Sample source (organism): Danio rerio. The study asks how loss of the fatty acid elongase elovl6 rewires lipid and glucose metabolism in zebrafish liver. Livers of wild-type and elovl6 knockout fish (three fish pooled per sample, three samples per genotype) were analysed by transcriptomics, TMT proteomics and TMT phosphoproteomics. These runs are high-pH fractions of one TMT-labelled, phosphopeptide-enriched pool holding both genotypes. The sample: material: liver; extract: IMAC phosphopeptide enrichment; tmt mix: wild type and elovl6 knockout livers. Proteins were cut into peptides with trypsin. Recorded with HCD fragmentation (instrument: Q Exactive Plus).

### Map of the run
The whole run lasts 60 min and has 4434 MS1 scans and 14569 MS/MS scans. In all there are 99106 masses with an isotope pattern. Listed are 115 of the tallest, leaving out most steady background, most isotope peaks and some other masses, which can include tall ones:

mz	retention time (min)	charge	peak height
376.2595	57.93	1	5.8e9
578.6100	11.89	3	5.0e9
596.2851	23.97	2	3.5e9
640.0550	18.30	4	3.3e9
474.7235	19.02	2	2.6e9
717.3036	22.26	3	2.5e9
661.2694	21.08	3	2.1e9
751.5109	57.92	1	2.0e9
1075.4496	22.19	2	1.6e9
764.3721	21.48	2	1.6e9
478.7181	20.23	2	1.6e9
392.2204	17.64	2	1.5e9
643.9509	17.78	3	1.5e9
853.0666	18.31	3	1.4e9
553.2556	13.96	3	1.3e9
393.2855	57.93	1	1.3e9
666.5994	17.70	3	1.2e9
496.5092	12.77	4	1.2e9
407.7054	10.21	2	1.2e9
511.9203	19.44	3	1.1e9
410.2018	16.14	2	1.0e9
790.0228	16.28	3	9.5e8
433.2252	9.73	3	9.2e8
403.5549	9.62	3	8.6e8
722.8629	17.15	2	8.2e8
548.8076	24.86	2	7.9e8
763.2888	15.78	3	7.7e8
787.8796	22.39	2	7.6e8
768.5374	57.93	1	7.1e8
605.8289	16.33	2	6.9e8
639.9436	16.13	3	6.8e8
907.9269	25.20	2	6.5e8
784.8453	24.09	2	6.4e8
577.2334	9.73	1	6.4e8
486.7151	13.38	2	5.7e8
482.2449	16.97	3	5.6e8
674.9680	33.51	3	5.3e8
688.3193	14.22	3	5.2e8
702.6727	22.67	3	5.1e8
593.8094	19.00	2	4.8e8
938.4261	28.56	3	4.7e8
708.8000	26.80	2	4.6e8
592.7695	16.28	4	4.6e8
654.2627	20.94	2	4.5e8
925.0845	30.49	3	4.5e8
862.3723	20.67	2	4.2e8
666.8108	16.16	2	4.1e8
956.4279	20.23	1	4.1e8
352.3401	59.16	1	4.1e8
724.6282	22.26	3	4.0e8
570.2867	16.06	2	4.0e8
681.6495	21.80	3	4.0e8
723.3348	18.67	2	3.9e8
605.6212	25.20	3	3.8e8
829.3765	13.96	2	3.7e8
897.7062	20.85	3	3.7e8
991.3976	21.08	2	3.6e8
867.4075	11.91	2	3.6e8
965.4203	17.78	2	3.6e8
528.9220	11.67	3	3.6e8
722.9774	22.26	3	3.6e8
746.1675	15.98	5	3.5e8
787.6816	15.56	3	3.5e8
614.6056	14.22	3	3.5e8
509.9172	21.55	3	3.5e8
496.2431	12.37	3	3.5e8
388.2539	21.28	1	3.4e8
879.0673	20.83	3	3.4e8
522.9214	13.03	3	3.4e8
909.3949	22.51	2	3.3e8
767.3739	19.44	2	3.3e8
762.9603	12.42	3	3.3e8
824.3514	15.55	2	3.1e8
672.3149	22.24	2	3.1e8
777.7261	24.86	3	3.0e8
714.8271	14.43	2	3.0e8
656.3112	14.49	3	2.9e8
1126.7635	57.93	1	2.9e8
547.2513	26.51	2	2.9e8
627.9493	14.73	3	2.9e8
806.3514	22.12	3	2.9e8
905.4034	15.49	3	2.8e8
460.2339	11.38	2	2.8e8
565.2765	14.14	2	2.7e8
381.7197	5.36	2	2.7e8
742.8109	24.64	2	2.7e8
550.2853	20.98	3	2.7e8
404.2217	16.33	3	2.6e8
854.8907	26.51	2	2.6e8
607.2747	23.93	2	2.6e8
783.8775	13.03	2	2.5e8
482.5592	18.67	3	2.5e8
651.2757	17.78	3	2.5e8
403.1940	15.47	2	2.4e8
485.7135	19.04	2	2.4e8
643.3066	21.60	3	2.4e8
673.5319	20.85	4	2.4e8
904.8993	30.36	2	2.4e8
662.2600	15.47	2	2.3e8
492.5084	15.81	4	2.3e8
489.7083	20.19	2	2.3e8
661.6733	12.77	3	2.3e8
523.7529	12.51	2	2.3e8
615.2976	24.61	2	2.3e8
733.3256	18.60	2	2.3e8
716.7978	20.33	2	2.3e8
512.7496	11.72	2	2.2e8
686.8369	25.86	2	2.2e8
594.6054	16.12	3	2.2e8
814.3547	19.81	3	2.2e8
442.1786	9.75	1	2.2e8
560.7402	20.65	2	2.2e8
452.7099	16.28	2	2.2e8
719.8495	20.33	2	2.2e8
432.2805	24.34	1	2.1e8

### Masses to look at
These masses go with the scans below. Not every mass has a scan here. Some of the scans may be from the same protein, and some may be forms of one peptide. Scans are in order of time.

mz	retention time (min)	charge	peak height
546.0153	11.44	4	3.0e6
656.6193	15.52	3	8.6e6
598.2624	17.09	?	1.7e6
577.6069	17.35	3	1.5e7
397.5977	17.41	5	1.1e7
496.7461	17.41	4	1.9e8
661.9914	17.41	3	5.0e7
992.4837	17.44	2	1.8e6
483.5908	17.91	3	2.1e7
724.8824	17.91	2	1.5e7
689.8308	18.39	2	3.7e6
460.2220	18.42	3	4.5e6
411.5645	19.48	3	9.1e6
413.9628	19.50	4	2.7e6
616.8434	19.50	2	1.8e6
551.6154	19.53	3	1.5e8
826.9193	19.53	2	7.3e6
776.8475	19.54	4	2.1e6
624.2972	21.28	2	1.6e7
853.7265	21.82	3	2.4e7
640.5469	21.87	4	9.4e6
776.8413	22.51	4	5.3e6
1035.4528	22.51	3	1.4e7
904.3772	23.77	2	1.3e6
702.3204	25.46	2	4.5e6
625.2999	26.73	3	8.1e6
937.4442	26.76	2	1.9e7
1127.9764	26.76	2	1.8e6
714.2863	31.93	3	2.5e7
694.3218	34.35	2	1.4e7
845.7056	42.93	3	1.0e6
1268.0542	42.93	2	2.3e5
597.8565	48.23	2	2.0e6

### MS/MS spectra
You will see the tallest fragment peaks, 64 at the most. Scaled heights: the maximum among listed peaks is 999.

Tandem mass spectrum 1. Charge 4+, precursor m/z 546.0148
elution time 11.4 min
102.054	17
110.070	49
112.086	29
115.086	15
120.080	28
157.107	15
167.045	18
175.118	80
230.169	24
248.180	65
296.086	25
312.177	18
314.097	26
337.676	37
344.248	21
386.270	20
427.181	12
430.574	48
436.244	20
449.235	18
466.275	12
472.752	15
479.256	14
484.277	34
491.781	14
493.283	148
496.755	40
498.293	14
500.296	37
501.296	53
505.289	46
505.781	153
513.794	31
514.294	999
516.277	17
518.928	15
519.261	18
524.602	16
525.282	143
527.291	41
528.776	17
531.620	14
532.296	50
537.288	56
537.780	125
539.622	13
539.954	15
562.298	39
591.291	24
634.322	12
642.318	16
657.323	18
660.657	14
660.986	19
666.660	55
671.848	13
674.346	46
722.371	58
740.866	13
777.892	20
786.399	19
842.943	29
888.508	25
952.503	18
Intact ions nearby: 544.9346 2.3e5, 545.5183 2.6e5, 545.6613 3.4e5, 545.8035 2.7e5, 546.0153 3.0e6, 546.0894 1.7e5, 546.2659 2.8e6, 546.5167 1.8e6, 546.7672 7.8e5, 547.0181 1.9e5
Proposed sequence: [TMT6plex]-LSSELQTQS[Phospho]SHPQHHR [less likely]; [TMT6plex]-LSSELQTQSS[Phospho]HPQHHR [less likely]; [TMT6plex]-LSSELQT[Phospho]QSSHPQHHR [less likely]; [TMT6plex]-LSS[Phospho]ELQTQSSHPQHHR [less likely]
The peaks do not settle the modification site.
Source protein: Kinesin-like protein KIF13B isoform X1 (kif13bb, A0A8M3ASA9)
Matched peaks, taking the likeliest candidate:
- immonium E, 102.054
- immonium H, 110.070
- immonium R-NH3, 112.086
- y1-H2O+, 157.107
- y1+, 175.118
- cleaved tag, 230.169
- y2+, 312.177
- y5++, 337.676
- y3+, 449.235
- y5-NH3+, 657.323
- y5+, 674.346

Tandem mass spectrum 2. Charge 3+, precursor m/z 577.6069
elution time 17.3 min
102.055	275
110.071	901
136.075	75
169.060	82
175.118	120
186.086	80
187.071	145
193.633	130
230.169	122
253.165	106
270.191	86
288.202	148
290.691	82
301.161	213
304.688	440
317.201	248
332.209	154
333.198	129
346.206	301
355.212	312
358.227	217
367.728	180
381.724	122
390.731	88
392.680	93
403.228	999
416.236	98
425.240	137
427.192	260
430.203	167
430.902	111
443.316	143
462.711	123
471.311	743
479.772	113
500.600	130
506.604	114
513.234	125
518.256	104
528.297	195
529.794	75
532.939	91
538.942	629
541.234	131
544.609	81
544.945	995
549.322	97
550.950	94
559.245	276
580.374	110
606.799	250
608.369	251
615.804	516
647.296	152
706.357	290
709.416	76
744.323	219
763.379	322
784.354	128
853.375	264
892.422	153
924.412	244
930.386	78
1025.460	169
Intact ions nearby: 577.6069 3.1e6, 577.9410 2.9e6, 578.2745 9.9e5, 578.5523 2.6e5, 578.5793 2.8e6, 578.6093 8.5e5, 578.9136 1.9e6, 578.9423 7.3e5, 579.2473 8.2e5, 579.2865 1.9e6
Proposed sequence: [TMT6plex]-GALHTAS[Phospho]HEDLRD [almost certain]
Source protein: Liprin-alpha-1 isoform X1 (ppfia1, A0AC58HS31)
Matched peaks:
- immonium E, 102.055
- immonium H, 110.071
- cleaved tag, 230.169
- internal LR, 270.191
- b4++, 304.688
- b5-H2O++, 346.206
- b5++, 355.212
- b2+, 358.227
- b6-H2O++, 381.724
- b6++, 390.731
- y6++, 392.680
- y3+, 403.228
- b7-H3PO4++, 425.240
- y7-H3PO4++, 427.192
- a3+, 443.316
- y8-H3PO4++, 462.711
- b3+, 471.311
- y9-H3PO4++, 513.234
- y4+, 518.256
- p-H3PO4+++, 544.945
- a4+, 580.374
- b4+, 608.369
- b10-H3PO4++, 615.804
- y5+, 647.296
- b5+, 709.416
- y6+, 784.354
- y7-H3PO4+, 853.375
- y8-H3PO4+, 924.412
- y9-H3PO4+, 1025.460

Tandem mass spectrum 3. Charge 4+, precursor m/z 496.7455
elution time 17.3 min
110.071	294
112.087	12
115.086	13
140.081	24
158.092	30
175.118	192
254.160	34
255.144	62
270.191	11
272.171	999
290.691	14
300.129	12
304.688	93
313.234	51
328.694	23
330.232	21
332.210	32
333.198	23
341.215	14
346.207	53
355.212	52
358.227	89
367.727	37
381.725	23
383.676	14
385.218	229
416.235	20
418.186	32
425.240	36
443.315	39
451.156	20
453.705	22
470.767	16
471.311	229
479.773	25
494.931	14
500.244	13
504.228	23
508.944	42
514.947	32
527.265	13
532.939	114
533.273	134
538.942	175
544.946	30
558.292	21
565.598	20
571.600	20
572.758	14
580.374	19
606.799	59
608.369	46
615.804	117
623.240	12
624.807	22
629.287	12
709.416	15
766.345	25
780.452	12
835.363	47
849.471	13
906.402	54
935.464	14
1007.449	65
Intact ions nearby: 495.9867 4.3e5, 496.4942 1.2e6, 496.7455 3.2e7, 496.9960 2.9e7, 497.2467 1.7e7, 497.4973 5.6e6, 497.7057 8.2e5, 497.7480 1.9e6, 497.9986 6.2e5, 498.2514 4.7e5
Against scan 2, this peptide measures about 253.15 Da heavier. The peaks in common include that scan's b2+, b3+, b4+, b4++, b5+ and b5++.
Proposed sequence: [TMT6plex]-GALHTAS[Phospho]HEDLRDPR [almost certain]
Source protein: Liprin-alpha-1 isoform X1 (ppfia1, A0AC58HS31)
Matched peaks:
- immonium H, 110.071
- immonium R-NH3, 112.087
- y1-NH3+, 158.092
- y1+, 175.118
- y2-H2O+, 254.160
- y2-NH3+, 255.144
- internal LR, 270.191
- y2+, 272.171
- b4++, 304.688
- y5++, 328.694
- a2+, 330.232
- b5-H2O++, 346.207
- b5++, 355.212
- b2+, 358.227
- b6-H2O++, 381.725
- internal DLR, 385.218
- b7-H3PO4++, 425.240
- a3+, 443.315
- b3+, 471.311
- internal DLRD, 500.244
- b9-H3PO4++, 558.292
- b13+++, 571.600
- a4+, 580.374
- b4+, 608.369
- b10-H3PO4++, 615.804
- b5+, 709.416
- b6+, 780.452
- b7-H3PO4+, 849.471

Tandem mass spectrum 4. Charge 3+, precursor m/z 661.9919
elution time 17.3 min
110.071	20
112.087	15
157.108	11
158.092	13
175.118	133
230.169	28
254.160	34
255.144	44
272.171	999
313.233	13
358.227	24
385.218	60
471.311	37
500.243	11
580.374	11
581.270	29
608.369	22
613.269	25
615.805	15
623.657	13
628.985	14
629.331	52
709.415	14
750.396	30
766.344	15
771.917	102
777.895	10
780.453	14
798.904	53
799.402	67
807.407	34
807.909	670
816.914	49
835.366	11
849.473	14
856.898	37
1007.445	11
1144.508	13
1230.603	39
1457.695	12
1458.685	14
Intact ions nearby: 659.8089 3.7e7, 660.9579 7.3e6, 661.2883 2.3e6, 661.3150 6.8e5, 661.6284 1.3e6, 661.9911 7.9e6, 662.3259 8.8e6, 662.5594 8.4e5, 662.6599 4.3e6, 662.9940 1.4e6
The same neutral mass as scan 3, at another charge and at about the same time. The peaks in common include that scan's b2+, b3+, b4+, b5+, b6+, y1+ and y2+.
Proposed sequence: [TMT6plex]-GALHTAS[Phospho]HEDLRDPR [almost certain]
Source protein: Liprin-alpha-1 isoform X1 (ppfia1, A0AC58HS31)
Matched peaks:
- immonium H, 110.071
- immonium R-NH3, 112.087
- y1-H2O+, 157.108
- y1-NH3+, 158.092
- y1+, 175.118
- cleaved tag, 230.169
- y2-H2O+, 254.160
- y2-NH3+, 255.144
- y2+, 272.171
- b2+, 358.227
- internal DLR, 385.218
- b3+, 471.311
- internal DLRD, 500.243
- a4+, 580.374
- b4+, 608.369
- b10-H3PO4++, 615.805
- p-H3PO4+++, 629.331
- b5+, 709.415
- b12-H3PO4++, 750.396
- b6+, 780.453
- b13-H3PO4++, 807.909
- b7-H3PO4+, 849.473
- b13++, 856.898
- b10-H3PO4+, 1230.603

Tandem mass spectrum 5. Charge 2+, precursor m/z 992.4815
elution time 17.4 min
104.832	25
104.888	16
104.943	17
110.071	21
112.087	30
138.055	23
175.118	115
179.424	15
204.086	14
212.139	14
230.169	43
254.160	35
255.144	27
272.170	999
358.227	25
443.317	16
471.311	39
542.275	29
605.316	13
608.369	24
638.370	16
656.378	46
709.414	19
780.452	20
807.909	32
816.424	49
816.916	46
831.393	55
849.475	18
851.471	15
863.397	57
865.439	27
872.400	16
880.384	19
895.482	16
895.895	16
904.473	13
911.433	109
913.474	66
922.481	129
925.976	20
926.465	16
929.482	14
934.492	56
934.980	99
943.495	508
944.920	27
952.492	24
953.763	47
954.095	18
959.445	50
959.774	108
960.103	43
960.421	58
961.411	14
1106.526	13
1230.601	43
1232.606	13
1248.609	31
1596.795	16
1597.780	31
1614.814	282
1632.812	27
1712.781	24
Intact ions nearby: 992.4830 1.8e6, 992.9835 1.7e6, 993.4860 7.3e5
Same neutral mass as scan 3, at another charge and at about the same time. Recurring here: that scan's b2+, b3+, b4+, b5+, b6+, y1+ and y2+.
Proposed sequence: [TMT6plex]-GALHTAS[Phospho]HEDLRDPR [almost certain]
Source protein: Liprin-alpha-1 isoform X1 (ppfia1, A0AC58HS31)
Matched peaks:
- immonium H, 110.071
- immonium R-NH3, 112.087
- y1+, 175.118
- cleaved tag, 230.169
- y2-H2O+, 254.160
- y2-NH3+, 255.144
- y2+, 272.170
- b2+, 358.227
- a3+, 443.317
- b3+, 471.311
- b4+, 608.369
- y5-H2O+, 638.370
- y5+, 656.378
- b5+, 709.414
- b6+, 780.452
- b13-H3PO4++, 807.909
- b7-H3PO4+, 849.475
- p-H3PO4++, 943.495
- y9-H3PO4+, 1106.526
- b10-H3PO4+, 1230.601
- b13-H3PO4+, 1614.814
- b13+, 1712.781

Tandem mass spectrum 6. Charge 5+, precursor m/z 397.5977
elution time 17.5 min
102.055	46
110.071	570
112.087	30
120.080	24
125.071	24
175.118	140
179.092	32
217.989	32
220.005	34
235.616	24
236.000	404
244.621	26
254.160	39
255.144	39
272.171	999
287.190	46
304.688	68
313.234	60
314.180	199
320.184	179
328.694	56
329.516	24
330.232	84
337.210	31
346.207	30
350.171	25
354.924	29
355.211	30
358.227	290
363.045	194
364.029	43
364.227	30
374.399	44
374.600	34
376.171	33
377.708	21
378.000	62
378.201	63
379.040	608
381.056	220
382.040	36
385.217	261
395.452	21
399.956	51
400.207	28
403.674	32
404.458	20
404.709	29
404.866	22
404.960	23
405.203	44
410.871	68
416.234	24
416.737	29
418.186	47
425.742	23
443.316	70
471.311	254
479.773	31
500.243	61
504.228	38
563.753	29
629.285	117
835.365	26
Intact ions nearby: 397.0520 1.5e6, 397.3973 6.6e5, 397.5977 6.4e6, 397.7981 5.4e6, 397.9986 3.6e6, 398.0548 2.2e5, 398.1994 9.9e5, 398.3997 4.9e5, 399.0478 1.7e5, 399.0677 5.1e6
Same neutral mass as scan 3, at another charge and at about the same time. The peaks in common include scan 3's b2+, b3+, b4++, b5++, y1+, y2+ and y5++.
Proposed sequence: [TMT6plex]-GALHTAS[Phospho]HEDLRDPR [more likely than not]; [TMT6plex]-GALHT[Phospho]ASHEDLRDPR [less likely]
The peaks do not settle the modification site.
Source protein: Liprin-alpha-1 isoform X1 (ppfia1, A0AC58HS31)
Matched peaks, taking the likeliest candidate:
- immonium E, 102.055
- immonium H, 110.071
- immonium R-NH3, 112.087
- y1+, 175.118
- y2-H2O+, 254.160
- y2-NH3+, 255.144
- y2+, 272.171
- b1+, 287.190
- b4++, 304.688
- y5-NH3++, 320.184
- y5++, 328.694
- a2+, 330.232
- b5-H2O++, 346.207
- b5++, 355.211
- b2+, 358.227
- p-H3PO4^5, 378.000
- p-H3PO4^5 M+1, 378.201
- internal DLR, 385.217
- a3+, 443.316
- b3+, 471.311
- internal DLRD, 500.243

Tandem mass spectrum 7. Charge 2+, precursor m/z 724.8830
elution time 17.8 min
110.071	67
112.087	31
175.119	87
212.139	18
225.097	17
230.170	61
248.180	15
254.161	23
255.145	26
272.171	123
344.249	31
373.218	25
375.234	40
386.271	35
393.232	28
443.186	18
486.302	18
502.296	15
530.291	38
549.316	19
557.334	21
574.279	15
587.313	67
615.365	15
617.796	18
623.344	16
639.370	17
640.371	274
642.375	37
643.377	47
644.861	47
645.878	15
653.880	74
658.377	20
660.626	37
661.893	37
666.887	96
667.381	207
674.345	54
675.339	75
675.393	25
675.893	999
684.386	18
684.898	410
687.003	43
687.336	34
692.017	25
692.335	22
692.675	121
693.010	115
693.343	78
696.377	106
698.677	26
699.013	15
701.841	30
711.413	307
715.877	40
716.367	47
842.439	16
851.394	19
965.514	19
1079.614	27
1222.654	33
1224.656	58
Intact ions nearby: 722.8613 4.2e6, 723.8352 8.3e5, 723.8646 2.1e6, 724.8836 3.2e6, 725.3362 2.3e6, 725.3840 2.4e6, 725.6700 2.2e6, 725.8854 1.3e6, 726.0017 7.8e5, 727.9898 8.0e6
Proposed sequence: [TMT6plex]-RGNT[Phospho]PQLTPR [almost certain]
Source protein: Intermembrane lipid transfer protein VPS13A isoform X1 (vps13a, A0A8M2BET3)
Matched peaks:
- immonium R-NH3, 112.087
- y1+, 175.119
- cleaved tag, 230.170
- y2-H2O+, 254.161
- y2-NH3+, 255.145
- y2+, 272.171
- y3+, 373.218
- b1+, 386.271
- y4+, 486.302
- b3+, 557.334
- b4-H3PO4+, 640.371
- p-H3PO4++, 675.893
- y6+, 711.413
- p-H2O++, 715.877
- p-NH3++, 716.367
- y9-H3PO4+, 965.514
- b8-H3PO4+, 1079.614

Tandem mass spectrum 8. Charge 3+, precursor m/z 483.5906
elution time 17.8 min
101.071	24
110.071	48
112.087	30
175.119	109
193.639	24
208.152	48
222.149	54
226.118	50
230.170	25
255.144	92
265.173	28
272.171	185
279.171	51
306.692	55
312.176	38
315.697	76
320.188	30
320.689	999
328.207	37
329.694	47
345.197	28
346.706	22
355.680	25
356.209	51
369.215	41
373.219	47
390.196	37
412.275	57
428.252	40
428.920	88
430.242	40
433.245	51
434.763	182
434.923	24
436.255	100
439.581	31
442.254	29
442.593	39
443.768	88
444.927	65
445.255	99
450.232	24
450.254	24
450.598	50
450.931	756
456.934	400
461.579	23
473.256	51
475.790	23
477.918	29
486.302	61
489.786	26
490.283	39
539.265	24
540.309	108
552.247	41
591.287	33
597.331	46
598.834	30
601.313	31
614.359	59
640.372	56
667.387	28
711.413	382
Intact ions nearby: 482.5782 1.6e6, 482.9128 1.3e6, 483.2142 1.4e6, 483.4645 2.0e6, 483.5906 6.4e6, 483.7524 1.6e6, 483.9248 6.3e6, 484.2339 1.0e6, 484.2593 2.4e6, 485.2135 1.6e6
Same neutral mass as scan 7, in a different charge state and at about the same time. Recurring here: scan 7's y1+, y2+, y3+, y4+ and y6+.
Proposed sequence: [TMT6plex]-RGNT[Phospho]PQLTPR [almost certain]
Source protein: Intermembrane lipid transfer protein VPS13A isoform X1 (vps13a, A0A8M2BET3)
Matched peaks:
- immonium Q, 101.071
- immonium R-NH3, 112.087
- y1+, 175.119
- b1++, 193.639
- b2++, 222.149
- internal PQ, 226.118
- cleaved tag, 230.170
- y2-NH3+, 255.144
- y2+, 272.171
- b3++, 279.171
- b4-H3PO4++, 320.689
- y6++, 356.209
- b5-H3PO4++, 369.215
- y3+, 373.219
- b6-H3PO4++, 433.245
- p-H3PO4+++, 450.931
- p-NH3+++, 477.918
- y4+, 486.302
- b7-H3PO4++, 489.786
- b3-NH3+, 540.309
- y5-NH3+, 597.331
- y5+, 614.359
- b4-H3PO4+, 640.372
- y6+, 711.413

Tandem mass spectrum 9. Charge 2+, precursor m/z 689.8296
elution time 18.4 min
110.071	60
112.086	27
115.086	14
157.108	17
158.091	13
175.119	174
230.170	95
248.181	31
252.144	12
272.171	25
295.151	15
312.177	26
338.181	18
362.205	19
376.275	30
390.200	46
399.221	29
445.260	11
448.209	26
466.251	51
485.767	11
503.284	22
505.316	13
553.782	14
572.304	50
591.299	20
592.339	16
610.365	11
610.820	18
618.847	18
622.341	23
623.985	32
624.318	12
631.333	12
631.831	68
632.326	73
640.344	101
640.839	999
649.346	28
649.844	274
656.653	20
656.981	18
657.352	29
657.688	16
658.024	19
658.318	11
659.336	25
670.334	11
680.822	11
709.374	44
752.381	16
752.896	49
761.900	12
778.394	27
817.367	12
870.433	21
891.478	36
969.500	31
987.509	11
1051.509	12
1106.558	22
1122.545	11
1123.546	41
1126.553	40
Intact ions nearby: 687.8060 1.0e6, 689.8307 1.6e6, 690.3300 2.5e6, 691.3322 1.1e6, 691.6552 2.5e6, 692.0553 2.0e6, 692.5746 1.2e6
Proposed sequence: [TMT6plex]-C[Carbamidomethyl]LS[Phospho]SPNVHR [highly likely]
Source protein: Kinesin-like protein KIF13B isoform X1 (kif13bb, A0A8M3ASA9)
Matched peaks:
- immonium H, 110.071
- immonium R-NH3, 112.086
- y1-H2O+, 157.108
- y1-NH3+, 158.091
- y1+, 175.119
- cleaved tag, 230.170
- y2-NH3+, 295.151
- y2+, 312.177
- a1+, 362.205
- b1+, 390.200
- b2+, 503.284
- b8-H3PO4++, 553.782
- b3-H3PO4+, 572.304
- y5+, 622.341
- p-H3PO4++, 640.839
- b4-H3PO4+, 659.336
- p-H2O++, 680.822
- y6+, 709.374
- y7-H3PO4+, 778.394
- b6-H3PO4+, 870.433
- y8-H3PO4+, 891.478
- b7-H3PO4+, 969.500
- b8-H3PO4+, 1106.558

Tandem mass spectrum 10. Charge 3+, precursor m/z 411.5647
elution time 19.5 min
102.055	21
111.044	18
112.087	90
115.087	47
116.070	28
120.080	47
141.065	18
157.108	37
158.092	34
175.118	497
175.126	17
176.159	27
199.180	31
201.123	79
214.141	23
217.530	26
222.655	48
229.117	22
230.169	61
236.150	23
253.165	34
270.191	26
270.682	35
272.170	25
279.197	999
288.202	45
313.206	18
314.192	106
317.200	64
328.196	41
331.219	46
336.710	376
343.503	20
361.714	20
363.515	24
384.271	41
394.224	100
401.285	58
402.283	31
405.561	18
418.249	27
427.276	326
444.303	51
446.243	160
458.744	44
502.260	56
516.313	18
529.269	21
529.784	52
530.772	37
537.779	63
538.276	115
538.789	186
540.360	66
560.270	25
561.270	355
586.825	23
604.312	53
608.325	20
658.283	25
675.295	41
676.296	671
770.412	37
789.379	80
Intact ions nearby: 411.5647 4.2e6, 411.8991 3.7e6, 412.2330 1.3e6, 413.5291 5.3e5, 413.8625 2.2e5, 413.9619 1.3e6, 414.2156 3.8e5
Proposed sequence: [TMT6plex]-SEDDILRR [almost certain]
Source protein: Calnexin (canx, F1QKS4)
Matched peaks:
- immonium E, 102.055
- immonium R-NH3, 112.087
- y1-H2O+, 157.108
- y1-NH3+, 158.092
- y1+, 175.118
- internal DI-CO, 201.123
- y3-NH3++, 214.141
- y3++, 222.655
- internal DI, 229.117
- cleaved tag, 230.169
- internal LR, 270.191
- y4-NH3++, 270.682
- y4++, 279.197
- y2-H2O+, 313.206
- y2-NH3+, 314.192
- b1+, 317.200
- y5-NH3++, 328.196
- y2+, 331.219
- y5++, 336.710
- y6++, 394.224
- p-H2O+++, 405.561
- a2+, 418.249
- y3-NH3+, 427.276
- y3+, 444.303
- b2+, 446.243
- y7++, 458.744
- b7++, 529.784
- y4-NH3+, 540.360
- b3+, 561.270
- b4-H2O+, 658.283
- b4+, 676.296
- y6-NH3+, 770.412
- b5+, 789.379

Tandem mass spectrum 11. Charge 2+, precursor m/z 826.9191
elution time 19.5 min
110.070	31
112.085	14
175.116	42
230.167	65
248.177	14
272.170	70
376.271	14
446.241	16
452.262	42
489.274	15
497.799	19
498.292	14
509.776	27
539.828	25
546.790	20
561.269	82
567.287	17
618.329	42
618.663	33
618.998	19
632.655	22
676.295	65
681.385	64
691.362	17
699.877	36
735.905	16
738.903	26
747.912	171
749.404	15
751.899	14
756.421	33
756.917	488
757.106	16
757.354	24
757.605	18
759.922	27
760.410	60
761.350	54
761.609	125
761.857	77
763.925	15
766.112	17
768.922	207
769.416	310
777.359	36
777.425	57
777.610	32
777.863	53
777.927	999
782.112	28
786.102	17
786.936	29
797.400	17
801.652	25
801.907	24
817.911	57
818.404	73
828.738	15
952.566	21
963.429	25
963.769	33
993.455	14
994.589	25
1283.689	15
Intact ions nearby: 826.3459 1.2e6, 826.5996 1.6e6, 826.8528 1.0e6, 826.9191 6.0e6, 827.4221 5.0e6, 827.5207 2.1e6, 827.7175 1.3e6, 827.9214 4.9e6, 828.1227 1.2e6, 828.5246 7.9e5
Compared with scan 10, this peptide measures about 420.15 Da heavier. The peaks in common include scan 10's b2+, b3+, b4+ and y1+. Moved by the same mass, divided by the ion's charge: scan 10's y4++ to 489.274 (y7++ here), y5++ to 546.790 (y8++ here).
Proposed sequence: [TMT6plex]-SEDDILRRS[Phospho]PR [almost certain]
Source protein: Calnexin (canx, F1QKS4)
Matched peaks:
- immonium R-NH3, 112.085
- y1+, 175.116
- cleaved tag, 230.167
- y2+, 272.170
- b2+, 446.241
- y7++, 489.274
- y8-H3PO4++, 497.799
- y8++, 546.790
- b3+, 561.269
- b4+, 676.295
- p-H3PO4++, 777.927
- p-H2O++, 817.911
- p-NH3++, 818.404
- y8-H3PO4+, 994.589
- b9-H3PO4+, 1283.689

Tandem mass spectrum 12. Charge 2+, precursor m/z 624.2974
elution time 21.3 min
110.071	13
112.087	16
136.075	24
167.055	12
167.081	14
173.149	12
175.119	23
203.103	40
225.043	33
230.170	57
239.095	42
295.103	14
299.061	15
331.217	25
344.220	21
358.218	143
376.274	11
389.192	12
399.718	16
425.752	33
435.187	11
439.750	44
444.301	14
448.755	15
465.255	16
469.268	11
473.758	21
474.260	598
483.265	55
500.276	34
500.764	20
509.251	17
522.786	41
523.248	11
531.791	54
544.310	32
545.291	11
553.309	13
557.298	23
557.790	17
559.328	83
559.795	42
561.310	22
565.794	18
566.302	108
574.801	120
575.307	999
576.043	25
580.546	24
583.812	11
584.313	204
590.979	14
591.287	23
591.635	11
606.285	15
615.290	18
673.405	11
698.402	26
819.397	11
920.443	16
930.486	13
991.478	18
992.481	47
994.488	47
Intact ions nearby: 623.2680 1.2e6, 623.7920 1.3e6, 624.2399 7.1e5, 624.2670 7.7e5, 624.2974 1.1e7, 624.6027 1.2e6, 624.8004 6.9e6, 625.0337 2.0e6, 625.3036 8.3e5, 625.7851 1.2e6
Proposed sequence: [TMT6plex]-TIDRYS[Phospho]PS [less likely]
Source protein: Hypermethylated in cancer 1 protein (hic1, A0AB13A9Y4), if the peptide is right
Matched peaks:
- immonium R-NH3, 112.087
- immonium Y, 136.075
- y2+, 203.103
- cleaved tag, 230.170
- b1+, 331.217
- b4++, 358.218
- y4-H3PO4+, 435.187
- b5++, 439.750
- b2+, 444.301
- b6-H3PO4++, 474.260
- b7-H3PO4++, 522.786
- b6++, 523.248
- b3+, 559.328
- p-H3PO4++, 575.307
- y5-H3PO4+, 591.287
- p-H2O++, 615.290
- b4-NH3+, 698.402
- y7-H3PO4+, 819.397

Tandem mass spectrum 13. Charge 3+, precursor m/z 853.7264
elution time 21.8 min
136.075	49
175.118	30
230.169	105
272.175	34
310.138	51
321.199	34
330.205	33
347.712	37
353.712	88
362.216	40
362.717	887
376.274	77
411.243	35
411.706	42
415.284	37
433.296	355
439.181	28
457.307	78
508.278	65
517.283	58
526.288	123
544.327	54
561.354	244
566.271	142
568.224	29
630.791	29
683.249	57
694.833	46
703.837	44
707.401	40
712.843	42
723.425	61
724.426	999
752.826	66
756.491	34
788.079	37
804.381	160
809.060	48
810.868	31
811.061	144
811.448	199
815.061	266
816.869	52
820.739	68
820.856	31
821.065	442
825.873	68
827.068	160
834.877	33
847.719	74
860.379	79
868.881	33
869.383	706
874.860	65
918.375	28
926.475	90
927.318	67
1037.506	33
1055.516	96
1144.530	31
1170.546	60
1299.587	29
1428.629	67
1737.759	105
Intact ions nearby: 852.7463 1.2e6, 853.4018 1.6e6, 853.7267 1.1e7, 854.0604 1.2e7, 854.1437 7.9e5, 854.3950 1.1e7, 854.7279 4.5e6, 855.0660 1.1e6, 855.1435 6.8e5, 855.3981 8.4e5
Proposed sequence: [TMT6plex]-ARPST[Phospho]PPDEEDEDSYQGK[TMT6plex] [highly likely]; [TMT6plex]-ARPS[Phospho]TPPDEEDEDSYQGK[TMT6plex] [less likely]
The peaks do not settle the modification site.
Source protein: SET domain-containing 1A, histone lysine methyltransferase (setd1a, E9QGQ0)
Matched peaks, taking the likeliest candidate:
- immonium Y, 136.075
- cleaved tag, 230.169
- internal PPD, 310.138
- b4++, 321.199
- y1+, 376.274
- b6-H3PO4++, 411.243
- b5++, 411.706
- y2-H2O+, 415.284
- y2+, 433.296
- internal PPDE, 439.181
- b2+, 457.307
- b8-H3PO4++, 517.283
- y3-NH3+, 544.327
- y3+, 561.354
- b8++, 566.271
- internal PPDEE, 568.224
- b9++, 630.791
- internal PPDEED, 683.249
- b11-H3PO4++, 703.837
- b11++, 752.826
- y5+, 811.448
- y12++, 820.856
- p-H3PO4+++, 821.065
- b13-H3PO4++, 825.873
- p-H2O+++, 847.719
- y13-H2O++, 860.379
- y13++, 869.383
- b13++, 874.860
- b14++, 918.375
- y6+, 926.475
- y7-H2O+, 1037.506
- y7+, 1055.516
- y8+, 1170.546
- y9+, 1299.587
- y10+, 1428.629
- y13+, 1737.759

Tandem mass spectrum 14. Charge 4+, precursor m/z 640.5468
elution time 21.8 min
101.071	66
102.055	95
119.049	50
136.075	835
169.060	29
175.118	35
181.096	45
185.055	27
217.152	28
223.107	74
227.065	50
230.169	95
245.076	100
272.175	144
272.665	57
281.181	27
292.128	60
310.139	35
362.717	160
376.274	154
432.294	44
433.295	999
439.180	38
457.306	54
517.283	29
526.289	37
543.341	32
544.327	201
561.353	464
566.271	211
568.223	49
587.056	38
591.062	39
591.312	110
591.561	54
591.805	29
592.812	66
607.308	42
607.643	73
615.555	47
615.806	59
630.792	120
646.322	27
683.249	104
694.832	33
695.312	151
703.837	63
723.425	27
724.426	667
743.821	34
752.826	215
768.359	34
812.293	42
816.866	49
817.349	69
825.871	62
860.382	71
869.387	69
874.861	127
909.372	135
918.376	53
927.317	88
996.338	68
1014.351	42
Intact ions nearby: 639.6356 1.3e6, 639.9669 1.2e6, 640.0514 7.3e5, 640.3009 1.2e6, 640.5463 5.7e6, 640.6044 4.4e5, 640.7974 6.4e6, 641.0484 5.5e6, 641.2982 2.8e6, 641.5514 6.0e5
The same neutral mass as scan 13, at another charge and at about the same time. The peaks in common include scan 13's b9++, b11++, b13++, b14++, y1+, y2+, y3+ and y13++.
Proposed sequence: [TMT6plex]-ARPST[Phospho]PPDEEDEDSYQGK[TMT6plex] [more likely than not]; [TMT6plex]-ARPS[Phospho]TPPDEEDEDSYQGK[TMT6plex] [less likely]
The peaks do not settle the modification site.
Source protein: SET domain-containing 1A, histone lysine methyltransferase (setd1a, E9QGQ0)
Matched peaks, taking the likeliest candidate:
- immonium Q, 101.071
- immonium E, 102.055
- immonium Y, 136.075
- y2++, 217.152
- internal DE-H2O, 227.065
- cleaved tag, 230.169
- internal DE, 245.076
- y3-NH3++, 272.665
- y3++, 281.181
- internal YQ, 292.128
- internal PPD, 310.139
- y1+, 376.274
- y2+, 433.295
- internal PPDE, 439.180
- b2+, 457.306
- b8-H3PO4++, 517.283
- y3-H2O+, 543.341
- y3-NH3+, 544.327
- y3+, 561.353
- b8++, 566.271
- internal PPDEE, 568.223
- b9++, 630.792
- b10-H3PO4++, 646.322
- internal PPDEED, 683.249
- b10++, 695.312
- b11-H3PO4++, 703.837
- b11-H2O++, 743.821
- b11++, 752.826
- b12-H3PO4++, 768.359
- b12++, 817.349
- b13-H3PO4++, 825.871
- y13-H2O++, 860.382
- y13++, 869.387
- b13++, 874.861
- b14-H2O++, 909.372
- b14++, 918.376

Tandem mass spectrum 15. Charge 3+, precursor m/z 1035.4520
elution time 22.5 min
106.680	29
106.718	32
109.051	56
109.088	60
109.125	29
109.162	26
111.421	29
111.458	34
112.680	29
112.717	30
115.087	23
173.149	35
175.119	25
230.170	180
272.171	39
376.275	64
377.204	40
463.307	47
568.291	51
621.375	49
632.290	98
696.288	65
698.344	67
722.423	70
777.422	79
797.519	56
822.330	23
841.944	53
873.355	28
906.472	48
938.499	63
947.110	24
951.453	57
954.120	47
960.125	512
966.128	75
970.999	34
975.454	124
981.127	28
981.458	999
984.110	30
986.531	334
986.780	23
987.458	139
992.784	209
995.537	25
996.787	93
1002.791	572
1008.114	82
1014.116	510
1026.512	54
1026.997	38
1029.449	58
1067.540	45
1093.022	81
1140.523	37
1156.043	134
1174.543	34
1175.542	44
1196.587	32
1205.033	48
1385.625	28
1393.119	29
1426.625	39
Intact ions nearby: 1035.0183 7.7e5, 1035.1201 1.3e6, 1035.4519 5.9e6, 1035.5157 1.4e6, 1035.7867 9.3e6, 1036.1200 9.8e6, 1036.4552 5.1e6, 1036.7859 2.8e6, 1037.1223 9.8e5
Proposed sequence: [TMT6plex]-M[Oxidation]M[Oxidation]GDGS[Phospho]DEEEEK[TMT6plex]EESETSASK[TMT6plex] [almost certain]
Source protein: Kanadaptin isoform X1 (slc4a1ap, E7F3T1)
Matched peaks:
- cleaved tag, 230.170
- y1+, 376.275
- b1+, 377.204
- y2+, 463.307
- y4+, 621.375
- b4-CH4SO+, 632.290
- b4+, 696.288
- y5+, 722.423
- y10++, 777.422
- b6-H3PO4+, 822.330
- y11++, 841.944
- y12++, 906.472
- y7+, 938.499
- p-H3PO4+++, 1002.791
- p-CH4SO+++, 1014.116
- y14-H2O++, 1026.512
- y14-NH3++, 1026.997
- p-H2O+++, 1029.449
- y8+, 1067.540
- y15++, 1093.022
- y17-H3PO4++, 1156.043
- y9+, 1196.587
- y17++, 1205.033

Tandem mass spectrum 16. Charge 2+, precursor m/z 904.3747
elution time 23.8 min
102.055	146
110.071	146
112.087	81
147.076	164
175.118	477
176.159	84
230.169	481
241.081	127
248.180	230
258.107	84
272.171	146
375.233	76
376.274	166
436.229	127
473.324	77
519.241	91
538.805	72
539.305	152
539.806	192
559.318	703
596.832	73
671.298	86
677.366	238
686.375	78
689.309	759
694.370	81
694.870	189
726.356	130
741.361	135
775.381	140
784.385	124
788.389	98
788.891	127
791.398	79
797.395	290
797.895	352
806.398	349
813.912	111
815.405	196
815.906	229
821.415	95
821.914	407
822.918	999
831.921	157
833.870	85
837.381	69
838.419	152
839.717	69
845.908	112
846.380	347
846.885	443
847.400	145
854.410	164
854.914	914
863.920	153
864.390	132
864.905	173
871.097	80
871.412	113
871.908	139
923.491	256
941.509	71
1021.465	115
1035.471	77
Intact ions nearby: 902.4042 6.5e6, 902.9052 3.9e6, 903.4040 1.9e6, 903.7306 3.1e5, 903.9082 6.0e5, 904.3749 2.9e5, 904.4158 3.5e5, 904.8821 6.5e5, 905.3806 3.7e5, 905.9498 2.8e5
Proposed sequence: [TMT6plex]-C[Carbamidomethyl]ETS[Phospho]PPST[Phospho]PSSIR [about even]; [TMT6plex]-C[Carbamidomethyl]ETS[Phospho]PPS[Phospho]TPSSIR [less likely]; [TMT6plex]-C[Carbamidomethyl]ET[Phospho]SPPST[Phospho]PSSIR [less likely]
The peaks do not settle the modification site.
Source protein: Liprin-alpha-1 isoform X1 (ppfia1, A0AC58HS31)
Matched peaks, taking the likeliest candidate:
- immonium E, 102.055
- immonium R-NH3, 112.087
- y1+, 175.118
- cleaved tag, 230.169
- y3+, 375.233
- b2+, 519.241
- y5+, 559.318
- b4-H3PO4+, 689.309
- y9-H3PO4+, 923.491
- y9+, 1021.465

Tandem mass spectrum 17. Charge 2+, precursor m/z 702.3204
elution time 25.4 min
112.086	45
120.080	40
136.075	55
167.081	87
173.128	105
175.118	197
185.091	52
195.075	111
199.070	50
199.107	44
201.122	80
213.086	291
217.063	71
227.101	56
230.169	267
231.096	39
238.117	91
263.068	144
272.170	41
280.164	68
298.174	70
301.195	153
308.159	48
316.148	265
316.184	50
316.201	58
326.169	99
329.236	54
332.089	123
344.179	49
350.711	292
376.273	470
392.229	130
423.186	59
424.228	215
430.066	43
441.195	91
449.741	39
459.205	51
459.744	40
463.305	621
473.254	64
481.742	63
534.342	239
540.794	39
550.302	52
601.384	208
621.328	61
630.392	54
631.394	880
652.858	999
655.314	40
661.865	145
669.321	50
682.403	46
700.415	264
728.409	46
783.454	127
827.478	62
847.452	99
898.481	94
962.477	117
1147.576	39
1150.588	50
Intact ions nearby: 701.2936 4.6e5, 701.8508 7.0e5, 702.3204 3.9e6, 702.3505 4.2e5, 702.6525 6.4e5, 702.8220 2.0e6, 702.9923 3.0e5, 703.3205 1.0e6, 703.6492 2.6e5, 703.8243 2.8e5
Proposed sequence: [Acetyl]-TSLDM[Oxidation]S[Phospho]PASK[TMT6plex] [almost certain]
Source protein: Proteasome activator complex subunit 1 (psme1, Q9PTH5)
Matched peaks:
- internal SL-CO, 173.128
- internal SL, 201.122
- b2-H2O+, 213.086
- cleaved tag, 230.169
- b2+, 231.096
- internal DM[Oxidation], 263.068
- internal SLD, 316.148
- a3+, 316.184
- b3-H2O+, 326.169
- b3+, 344.179
- y5-H3PO4++, 350.711
- y1+, 376.273
- y6-H3PO4++, 424.228
- internal DM[Oxidation]S[Phospho], 430.066
- b4-H2O+, 441.195
- b4+, 459.205
- y2+, 463.305
- y7-H3PO4++, 481.742
- y3+, 534.342
- y4+, 631.394
- y5-H3PO4+, 700.415
- y6-H3PO4+, 847.452
- y7-H3PO4+, 962.477

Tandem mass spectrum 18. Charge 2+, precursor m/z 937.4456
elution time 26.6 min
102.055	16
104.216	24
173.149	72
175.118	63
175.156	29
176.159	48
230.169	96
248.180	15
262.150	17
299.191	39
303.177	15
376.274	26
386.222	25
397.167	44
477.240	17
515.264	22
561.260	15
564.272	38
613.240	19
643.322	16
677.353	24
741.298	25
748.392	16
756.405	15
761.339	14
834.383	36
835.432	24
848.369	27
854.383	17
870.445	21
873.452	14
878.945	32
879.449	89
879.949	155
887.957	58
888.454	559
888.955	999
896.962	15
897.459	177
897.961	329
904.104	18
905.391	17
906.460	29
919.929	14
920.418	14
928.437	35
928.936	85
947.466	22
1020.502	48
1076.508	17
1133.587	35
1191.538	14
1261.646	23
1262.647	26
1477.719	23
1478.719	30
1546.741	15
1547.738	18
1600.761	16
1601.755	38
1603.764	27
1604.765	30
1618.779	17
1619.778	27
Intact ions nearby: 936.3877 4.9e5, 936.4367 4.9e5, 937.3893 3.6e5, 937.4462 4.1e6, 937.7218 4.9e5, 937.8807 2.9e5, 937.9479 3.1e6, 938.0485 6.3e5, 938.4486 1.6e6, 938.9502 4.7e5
Proposed sequence: [TMT6plex]-S[Phospho]SEQLNASALSSQSR [almost certain]
Source protein: Kinesin-like protein KIF13B isoform X1 (kif13bb, A0A8M3ASA9)
Matched peaks:
- immonium E, 102.055
- y1+, 175.118
- cleaved tag, 230.169
- y2+, 262.150
- b2-H3PO4+, 386.222
- b1+, 397.167
- y4+, 477.240
- b3-H3PO4+, 515.264
- y5+, 564.272
- b3+, 613.240
- b4-H3PO4+, 643.322
- y6+, 677.353
- b4+, 741.298
- y7+, 748.392
- b5-H3PO4+, 756.405
- y8+, 835.432
- b5+, 854.383
- b6-H3PO4+, 870.445
- p-H3PO4++, 888.454
- p-H3PO4++ M+1, 888.955
- y9+, 906.460
- p-H2O++, 928.437
- p-NH3++, 928.936
- y10+, 1020.502
- y11+, 1133.587
- y12+, 1261.646
- y12+ M+1, 1262.647
- y14+, 1477.719
- y14+ M+1, 1478.719

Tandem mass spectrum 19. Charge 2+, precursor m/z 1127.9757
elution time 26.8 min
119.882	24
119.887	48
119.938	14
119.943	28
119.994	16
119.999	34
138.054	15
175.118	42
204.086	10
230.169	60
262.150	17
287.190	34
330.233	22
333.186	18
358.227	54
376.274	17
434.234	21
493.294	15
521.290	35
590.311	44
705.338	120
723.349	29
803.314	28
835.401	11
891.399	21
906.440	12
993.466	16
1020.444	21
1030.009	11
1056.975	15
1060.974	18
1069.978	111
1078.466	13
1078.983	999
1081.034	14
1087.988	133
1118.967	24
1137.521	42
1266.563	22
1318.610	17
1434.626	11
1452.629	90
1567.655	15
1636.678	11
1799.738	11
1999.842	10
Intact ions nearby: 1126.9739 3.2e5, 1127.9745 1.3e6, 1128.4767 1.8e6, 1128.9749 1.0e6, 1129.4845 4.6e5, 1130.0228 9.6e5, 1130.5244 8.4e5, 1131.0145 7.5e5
Proposed sequence: [TMT6plex]-GAYS[Phospho]DGEEGSSAQSWTASR [almost certain]
Source protein: Tight junction-associated protein 1 isoform X1 (tjap1, A0AC58H1N8)
Matched peaks:
- y1+, 175.118
- cleaved tag, 230.169
- y2+, 262.150
- b1+, 287.190
- a2+, 330.233
- y3+, 333.186
- b2+, 358.227
- y4+, 434.234
- a3+, 493.294
- b3+, 521.290
- b4-H3PO4+, 590.311
- b5-H3PO4+, 705.338
- b5+, 803.314
- y7+, 835.401
- b7-H3PO4+, 891.399
- y8+, 906.440
- y9+, 993.466
- b8-H3PO4+, 1020.444
- p-H3PO4++, 1078.983
- p-H2O++, 1118.967
- y11+, 1137.521
- y12+, 1266.563
- y14-H2O+, 1434.626
- y14+, 1452.629
- y15+, 1567.655
- y16-H3PO4+, 1636.678
- y17-H3PO4+, 1799.738

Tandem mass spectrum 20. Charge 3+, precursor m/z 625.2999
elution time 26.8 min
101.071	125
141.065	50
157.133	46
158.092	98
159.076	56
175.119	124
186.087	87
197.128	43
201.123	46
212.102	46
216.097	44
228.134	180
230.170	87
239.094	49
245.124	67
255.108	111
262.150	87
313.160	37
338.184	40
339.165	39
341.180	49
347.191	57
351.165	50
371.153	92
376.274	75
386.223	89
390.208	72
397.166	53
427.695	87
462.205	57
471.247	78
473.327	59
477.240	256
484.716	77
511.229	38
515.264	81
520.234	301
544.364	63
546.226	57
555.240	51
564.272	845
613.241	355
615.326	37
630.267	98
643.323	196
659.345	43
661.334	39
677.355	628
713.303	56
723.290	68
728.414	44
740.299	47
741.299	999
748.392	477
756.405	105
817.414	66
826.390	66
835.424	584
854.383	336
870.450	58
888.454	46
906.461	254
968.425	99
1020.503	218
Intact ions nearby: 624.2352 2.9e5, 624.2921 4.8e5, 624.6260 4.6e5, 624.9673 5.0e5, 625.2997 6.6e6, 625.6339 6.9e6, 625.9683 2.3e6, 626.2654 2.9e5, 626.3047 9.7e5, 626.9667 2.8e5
Same neutral mass as scan 18, in a different charge state and at about the same time. Shared peaks include that scan's y2+, y4+, y5+, y6+, y7+, y8+, y9+ and y10+.
Proposed sequence: [TMT6plex]-S[Phospho]SEQLNASALSSQSR [more likely than not]; [TMT6plex]-SS[Phospho]EQLNASALSSQSR [less likely]
The peaks do not settle the modification site.
Source protein: Kinesin-like protein KIF13B isoform X1 (kif13bb, A0A8M3ASA9)
Matched peaks, taking the likeliest candidate:
- immonium Q, 101.071
- internal AS-H2O, 141.065
- y1-NH3+, 158.092
- internal AS, 159.076
- y1+, 175.119
- internal NA, 186.087
- internal LS, 201.123
- internal SQ, 216.097
- internal LN, 228.134
- cleaved tag, 230.170
- y2-NH3+, 245.124
- y2+, 262.150
- b2-H3PO4+, 386.223
- y3+, 390.208
- b1+, 397.166
- y4+, 477.240
- b3-H3PO4+, 515.264
- y5+, 564.272
- b3+, 613.241
- b4-H3PO4+, 643.323
- y6-H2O+, 659.345
- y6+, 677.355
- a4+, 713.303
- b4-H2O+, 723.290
- b4+, 741.299
- y7+, 748.392
- b5-H3PO4+, 756.405
- y8-H2O+, 817.414
- a5+, 826.390
- y8+, 835.424
- b5+, 854.383
- b6-H3PO4+, 870.450
- y9-H2O+, 888.454
- y9+, 906.461
- b6+, 968.425
- y10+, 1020.503

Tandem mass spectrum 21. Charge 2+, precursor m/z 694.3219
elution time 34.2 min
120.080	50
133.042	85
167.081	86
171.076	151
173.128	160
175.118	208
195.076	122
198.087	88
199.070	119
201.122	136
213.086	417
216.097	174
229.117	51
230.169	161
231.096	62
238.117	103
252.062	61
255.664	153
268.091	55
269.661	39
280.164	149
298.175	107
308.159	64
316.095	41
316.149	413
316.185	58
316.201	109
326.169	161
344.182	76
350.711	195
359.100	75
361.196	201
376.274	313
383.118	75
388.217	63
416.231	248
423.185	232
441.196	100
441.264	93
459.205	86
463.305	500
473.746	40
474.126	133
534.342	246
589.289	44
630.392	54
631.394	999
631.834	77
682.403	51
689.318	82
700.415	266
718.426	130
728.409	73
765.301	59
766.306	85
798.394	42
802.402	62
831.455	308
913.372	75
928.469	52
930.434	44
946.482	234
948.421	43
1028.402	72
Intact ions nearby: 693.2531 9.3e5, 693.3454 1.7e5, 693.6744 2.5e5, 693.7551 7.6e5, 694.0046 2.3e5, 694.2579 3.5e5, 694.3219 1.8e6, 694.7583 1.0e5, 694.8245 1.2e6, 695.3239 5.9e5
Against scan 17, the neutral mass is about 16.00 Da lighter. Recurring here: scan 17's b2+, b3+, b4+, y1+, y2+, y3+ and y4+.
Proposed sequence: [Acetyl]-TSLDMS[Phospho]PASK[TMT6plex] [almost certain]
Source protein: Proteasome activator complex subunit 1 (psme1, Q9PTH5)
Matched peaks:
- internal SL-CO, 173.128
- internal SL, 201.122
- b2-H2O+, 213.086
- internal LD, 229.117
- cleaved tag, 230.169
- b2+, 231.096
- internal SLD, 316.149
- a3+, 316.185
- b3-H2O+, 326.169
- b3+, 344.182
- y5-H3PO4++, 350.711
- y1+, 376.274
- y6-H3PO4++, 416.231
- b4-H2O+, 441.196
- b4+, 459.205
- y2+, 463.305
- y7-H3PO4++, 473.746
- y3+, 534.342
- y4+, 631.394
- y5-H3PO4+, 700.415
- y5+, 798.394
- y6-H3PO4+, 831.455
- y7-H3PO4+, 946.482

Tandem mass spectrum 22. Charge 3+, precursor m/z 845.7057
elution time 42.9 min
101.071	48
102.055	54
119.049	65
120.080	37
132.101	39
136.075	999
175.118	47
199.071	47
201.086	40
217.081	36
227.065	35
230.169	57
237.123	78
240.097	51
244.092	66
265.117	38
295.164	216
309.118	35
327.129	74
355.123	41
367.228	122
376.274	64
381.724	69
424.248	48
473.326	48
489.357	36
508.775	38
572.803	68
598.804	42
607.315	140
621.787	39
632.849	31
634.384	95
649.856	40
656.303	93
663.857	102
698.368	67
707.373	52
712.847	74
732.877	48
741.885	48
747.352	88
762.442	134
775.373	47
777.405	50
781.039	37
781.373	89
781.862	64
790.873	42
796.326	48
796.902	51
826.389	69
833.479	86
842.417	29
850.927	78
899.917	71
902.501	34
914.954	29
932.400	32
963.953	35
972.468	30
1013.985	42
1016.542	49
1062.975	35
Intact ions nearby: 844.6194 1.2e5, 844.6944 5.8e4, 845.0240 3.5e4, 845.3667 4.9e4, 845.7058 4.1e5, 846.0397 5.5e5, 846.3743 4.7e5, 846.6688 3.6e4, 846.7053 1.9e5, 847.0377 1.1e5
Proposed sequence: [TMT6plex]-HGPLQAS[Phospho]NQS[Phospho]LSSAEQDTYL [highly likely]
Source protein: TBC1 domain family member 10A (tbc1d10ab, A0AC58GLA4)
Matched peaks:
- immonium Q, 101.071
- immonium E, 102.055
- y1+, 132.101
- immonium Y, 136.075
- internal DT-H2O, 199.071
- internal AE, 201.086
- internal DT, 217.081
- cleaved tag, 230.169
- internal TY-CO, 237.123
- internal QD, 244.092
- internal TY, 265.117
- y2+, 295.164
- b1+, 367.228
- b5++, 381.724
- b2+, 424.248
- b8-H3PO4++, 508.775
- b9-H3PO4++, 572.803
- b9++, 621.787
- b4+, 634.384
- b10-H3PO4++, 656.303
- b11-H3PO4++, 712.847
- b5+, 762.442
- b6+, 833.479
- b15-H3PO4++, 899.917
- b7-H3PO4+, 902.501
- b16-H3PO4++, 963.953
- b8-H3PO4+, 1016.542

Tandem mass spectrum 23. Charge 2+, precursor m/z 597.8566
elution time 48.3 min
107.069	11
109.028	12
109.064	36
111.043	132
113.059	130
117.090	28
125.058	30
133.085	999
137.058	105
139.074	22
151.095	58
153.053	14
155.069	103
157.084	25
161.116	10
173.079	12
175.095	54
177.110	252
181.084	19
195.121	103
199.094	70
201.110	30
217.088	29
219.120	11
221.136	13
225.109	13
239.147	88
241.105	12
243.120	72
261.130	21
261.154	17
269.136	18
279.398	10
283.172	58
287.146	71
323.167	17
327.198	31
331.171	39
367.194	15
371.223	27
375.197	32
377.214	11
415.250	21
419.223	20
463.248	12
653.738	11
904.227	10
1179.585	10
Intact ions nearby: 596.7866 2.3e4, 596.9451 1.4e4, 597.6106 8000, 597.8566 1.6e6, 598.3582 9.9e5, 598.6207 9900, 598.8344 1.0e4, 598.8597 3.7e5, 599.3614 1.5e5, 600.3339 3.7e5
Proposed sequence: none found

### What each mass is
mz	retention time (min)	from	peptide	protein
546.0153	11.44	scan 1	[TMT6plex]-LSSELQTQS[Phospho]SHPQHHR (site uncertain)	kif13bb
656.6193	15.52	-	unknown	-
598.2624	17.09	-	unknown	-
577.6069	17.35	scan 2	[TMT6plex]-GALHTAS[Phospho]HEDLRD	ppfia1
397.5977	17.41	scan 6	[TMT6plex]-GALHTAS[Phospho]HEDLRDPR (site uncertain)	ppfia1
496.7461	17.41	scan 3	[TMT6plex]-GALHTAS[Phospho]HEDLRDPR	ppfia1
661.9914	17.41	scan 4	[TMT6plex]-GALHTAS[Phospho]HEDLRDPR	ppfia1
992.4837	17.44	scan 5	[TMT6plex]-GALHTAS[Phospho]HEDLRDPR	ppfia1
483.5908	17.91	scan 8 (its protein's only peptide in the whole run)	[TMT6plex]-RGNT[Phospho]PQLTPR	vps13a (rests on one peptide)
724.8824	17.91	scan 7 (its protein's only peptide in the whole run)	[TMT6plex]-RGNT[Phospho]PQLTPR	vps13a (rests on one peptide)
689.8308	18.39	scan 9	[TMT6plex]-C[Carbamidomethyl]LS[Phospho]SPNVHR	kif13bb
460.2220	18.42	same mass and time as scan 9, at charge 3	[TMT6plex]-C[Carbamidomethyl]LS[Phospho]SPNVHR	kif13bb
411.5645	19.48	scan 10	[TMT6plex]-SEDDILRR	canx
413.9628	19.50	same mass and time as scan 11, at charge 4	[TMT6plex]-SEDDILRRS[Phospho]PR	canx
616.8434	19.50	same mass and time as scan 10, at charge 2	[TMT6plex]-SEDDILRR	canx
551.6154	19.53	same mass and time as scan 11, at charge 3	[TMT6plex]-SEDDILRRS[Phospho]PR	canx
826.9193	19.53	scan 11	[TMT6plex]-SEDDILRRS[Phospho]PR	canx
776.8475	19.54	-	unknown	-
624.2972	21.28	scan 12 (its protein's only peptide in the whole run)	[TMT6plex]-TIDRYS[Phospho]PS (only a guess)	hic1, if the peptide is right (rests on one peptide)
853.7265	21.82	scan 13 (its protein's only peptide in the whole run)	[TMT6plex]-ARPST[Phospho]PPDEEDEDSYQGK[TMT6plex] (site uncertain)	setd1a (rests on one peptide)
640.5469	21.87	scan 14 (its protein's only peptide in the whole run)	[TMT6plex]-ARPST[Phospho]PPDEEDEDSYQGK[TMT6plex] (site uncertain)	setd1a (rests on one peptide)
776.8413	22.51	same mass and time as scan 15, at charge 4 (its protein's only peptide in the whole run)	[TMT6plex]-M[Oxidation]M[Oxidation]GDGS[Phospho]DEEEEK[TMT6plex]EESETSASK[TMT6plex]	slc4a1ap (rests on one peptide)
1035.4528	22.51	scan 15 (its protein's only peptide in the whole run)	[TMT6plex]-M[Oxidation]M[Oxidation]GDGS[Phospho]DEEEEK[TMT6plex]EESETSASK[TMT6plex]	slc4a1ap (rests on one peptide)
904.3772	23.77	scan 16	[TMT6plex]-C[Carbamidomethyl]ETS[Phospho]PPST[Phospho]PSSIR (site uncertain)	ppfia1
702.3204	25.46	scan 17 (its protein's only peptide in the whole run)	[Acetyl]-TSLDM[Oxidation]S[Phospho]PASK[TMT6plex]	psme1 (rests on one peptide)
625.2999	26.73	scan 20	[TMT6plex]-S[Phospho]SEQLNASALSSQSR (site uncertain)	kif13bb
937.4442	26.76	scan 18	[TMT6plex]-S[Phospho]SEQLNASALSSQSR	kif13bb
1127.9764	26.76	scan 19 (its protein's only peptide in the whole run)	[TMT6plex]-GAYS[Phospho]DGEEGSSAQSWTASR	tjap1 (rests on one peptide)
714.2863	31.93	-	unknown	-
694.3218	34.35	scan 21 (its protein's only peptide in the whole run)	[Acetyl]-TSLDMS[Phospho]PASK[TMT6plex]	psme1 (rests on one peptide)
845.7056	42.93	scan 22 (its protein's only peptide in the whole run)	[TMT6plex]-HGPLQAS[Phospho]NQS[Phospho]LSSAEQDTYL	tbc1d10ab (rests on one peptide)
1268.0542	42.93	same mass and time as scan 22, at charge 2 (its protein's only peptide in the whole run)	[TMT6plex]-HGPLQAS[Phospho]NQS[Phospho]LSSAEQDTYL	tbc1d10ab (rests on one peptide)
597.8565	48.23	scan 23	unknown	-

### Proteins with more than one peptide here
- Scans 1, 9, 18 and 20: 3 peptides of Kinesin-like protein KIF13B isoform X1 (kif13bb, A0A8M3ASA9). These scans cover residues 644-674 and 1381-1389 of its 2095 residues.
- Scans 2, 3, 4, 5, 6 and 16: 3 peptides of Liprin-alpha-1 isoform X1 (ppfia1, A0AC58HS31). These scans cover residues 735-747 and 751-765 of its 1231 residues.
- Scans 10 and 11: 2 peptides of Calnexin (canx, F1QKS4). These scans cover residues 583-593 of its 600 residues.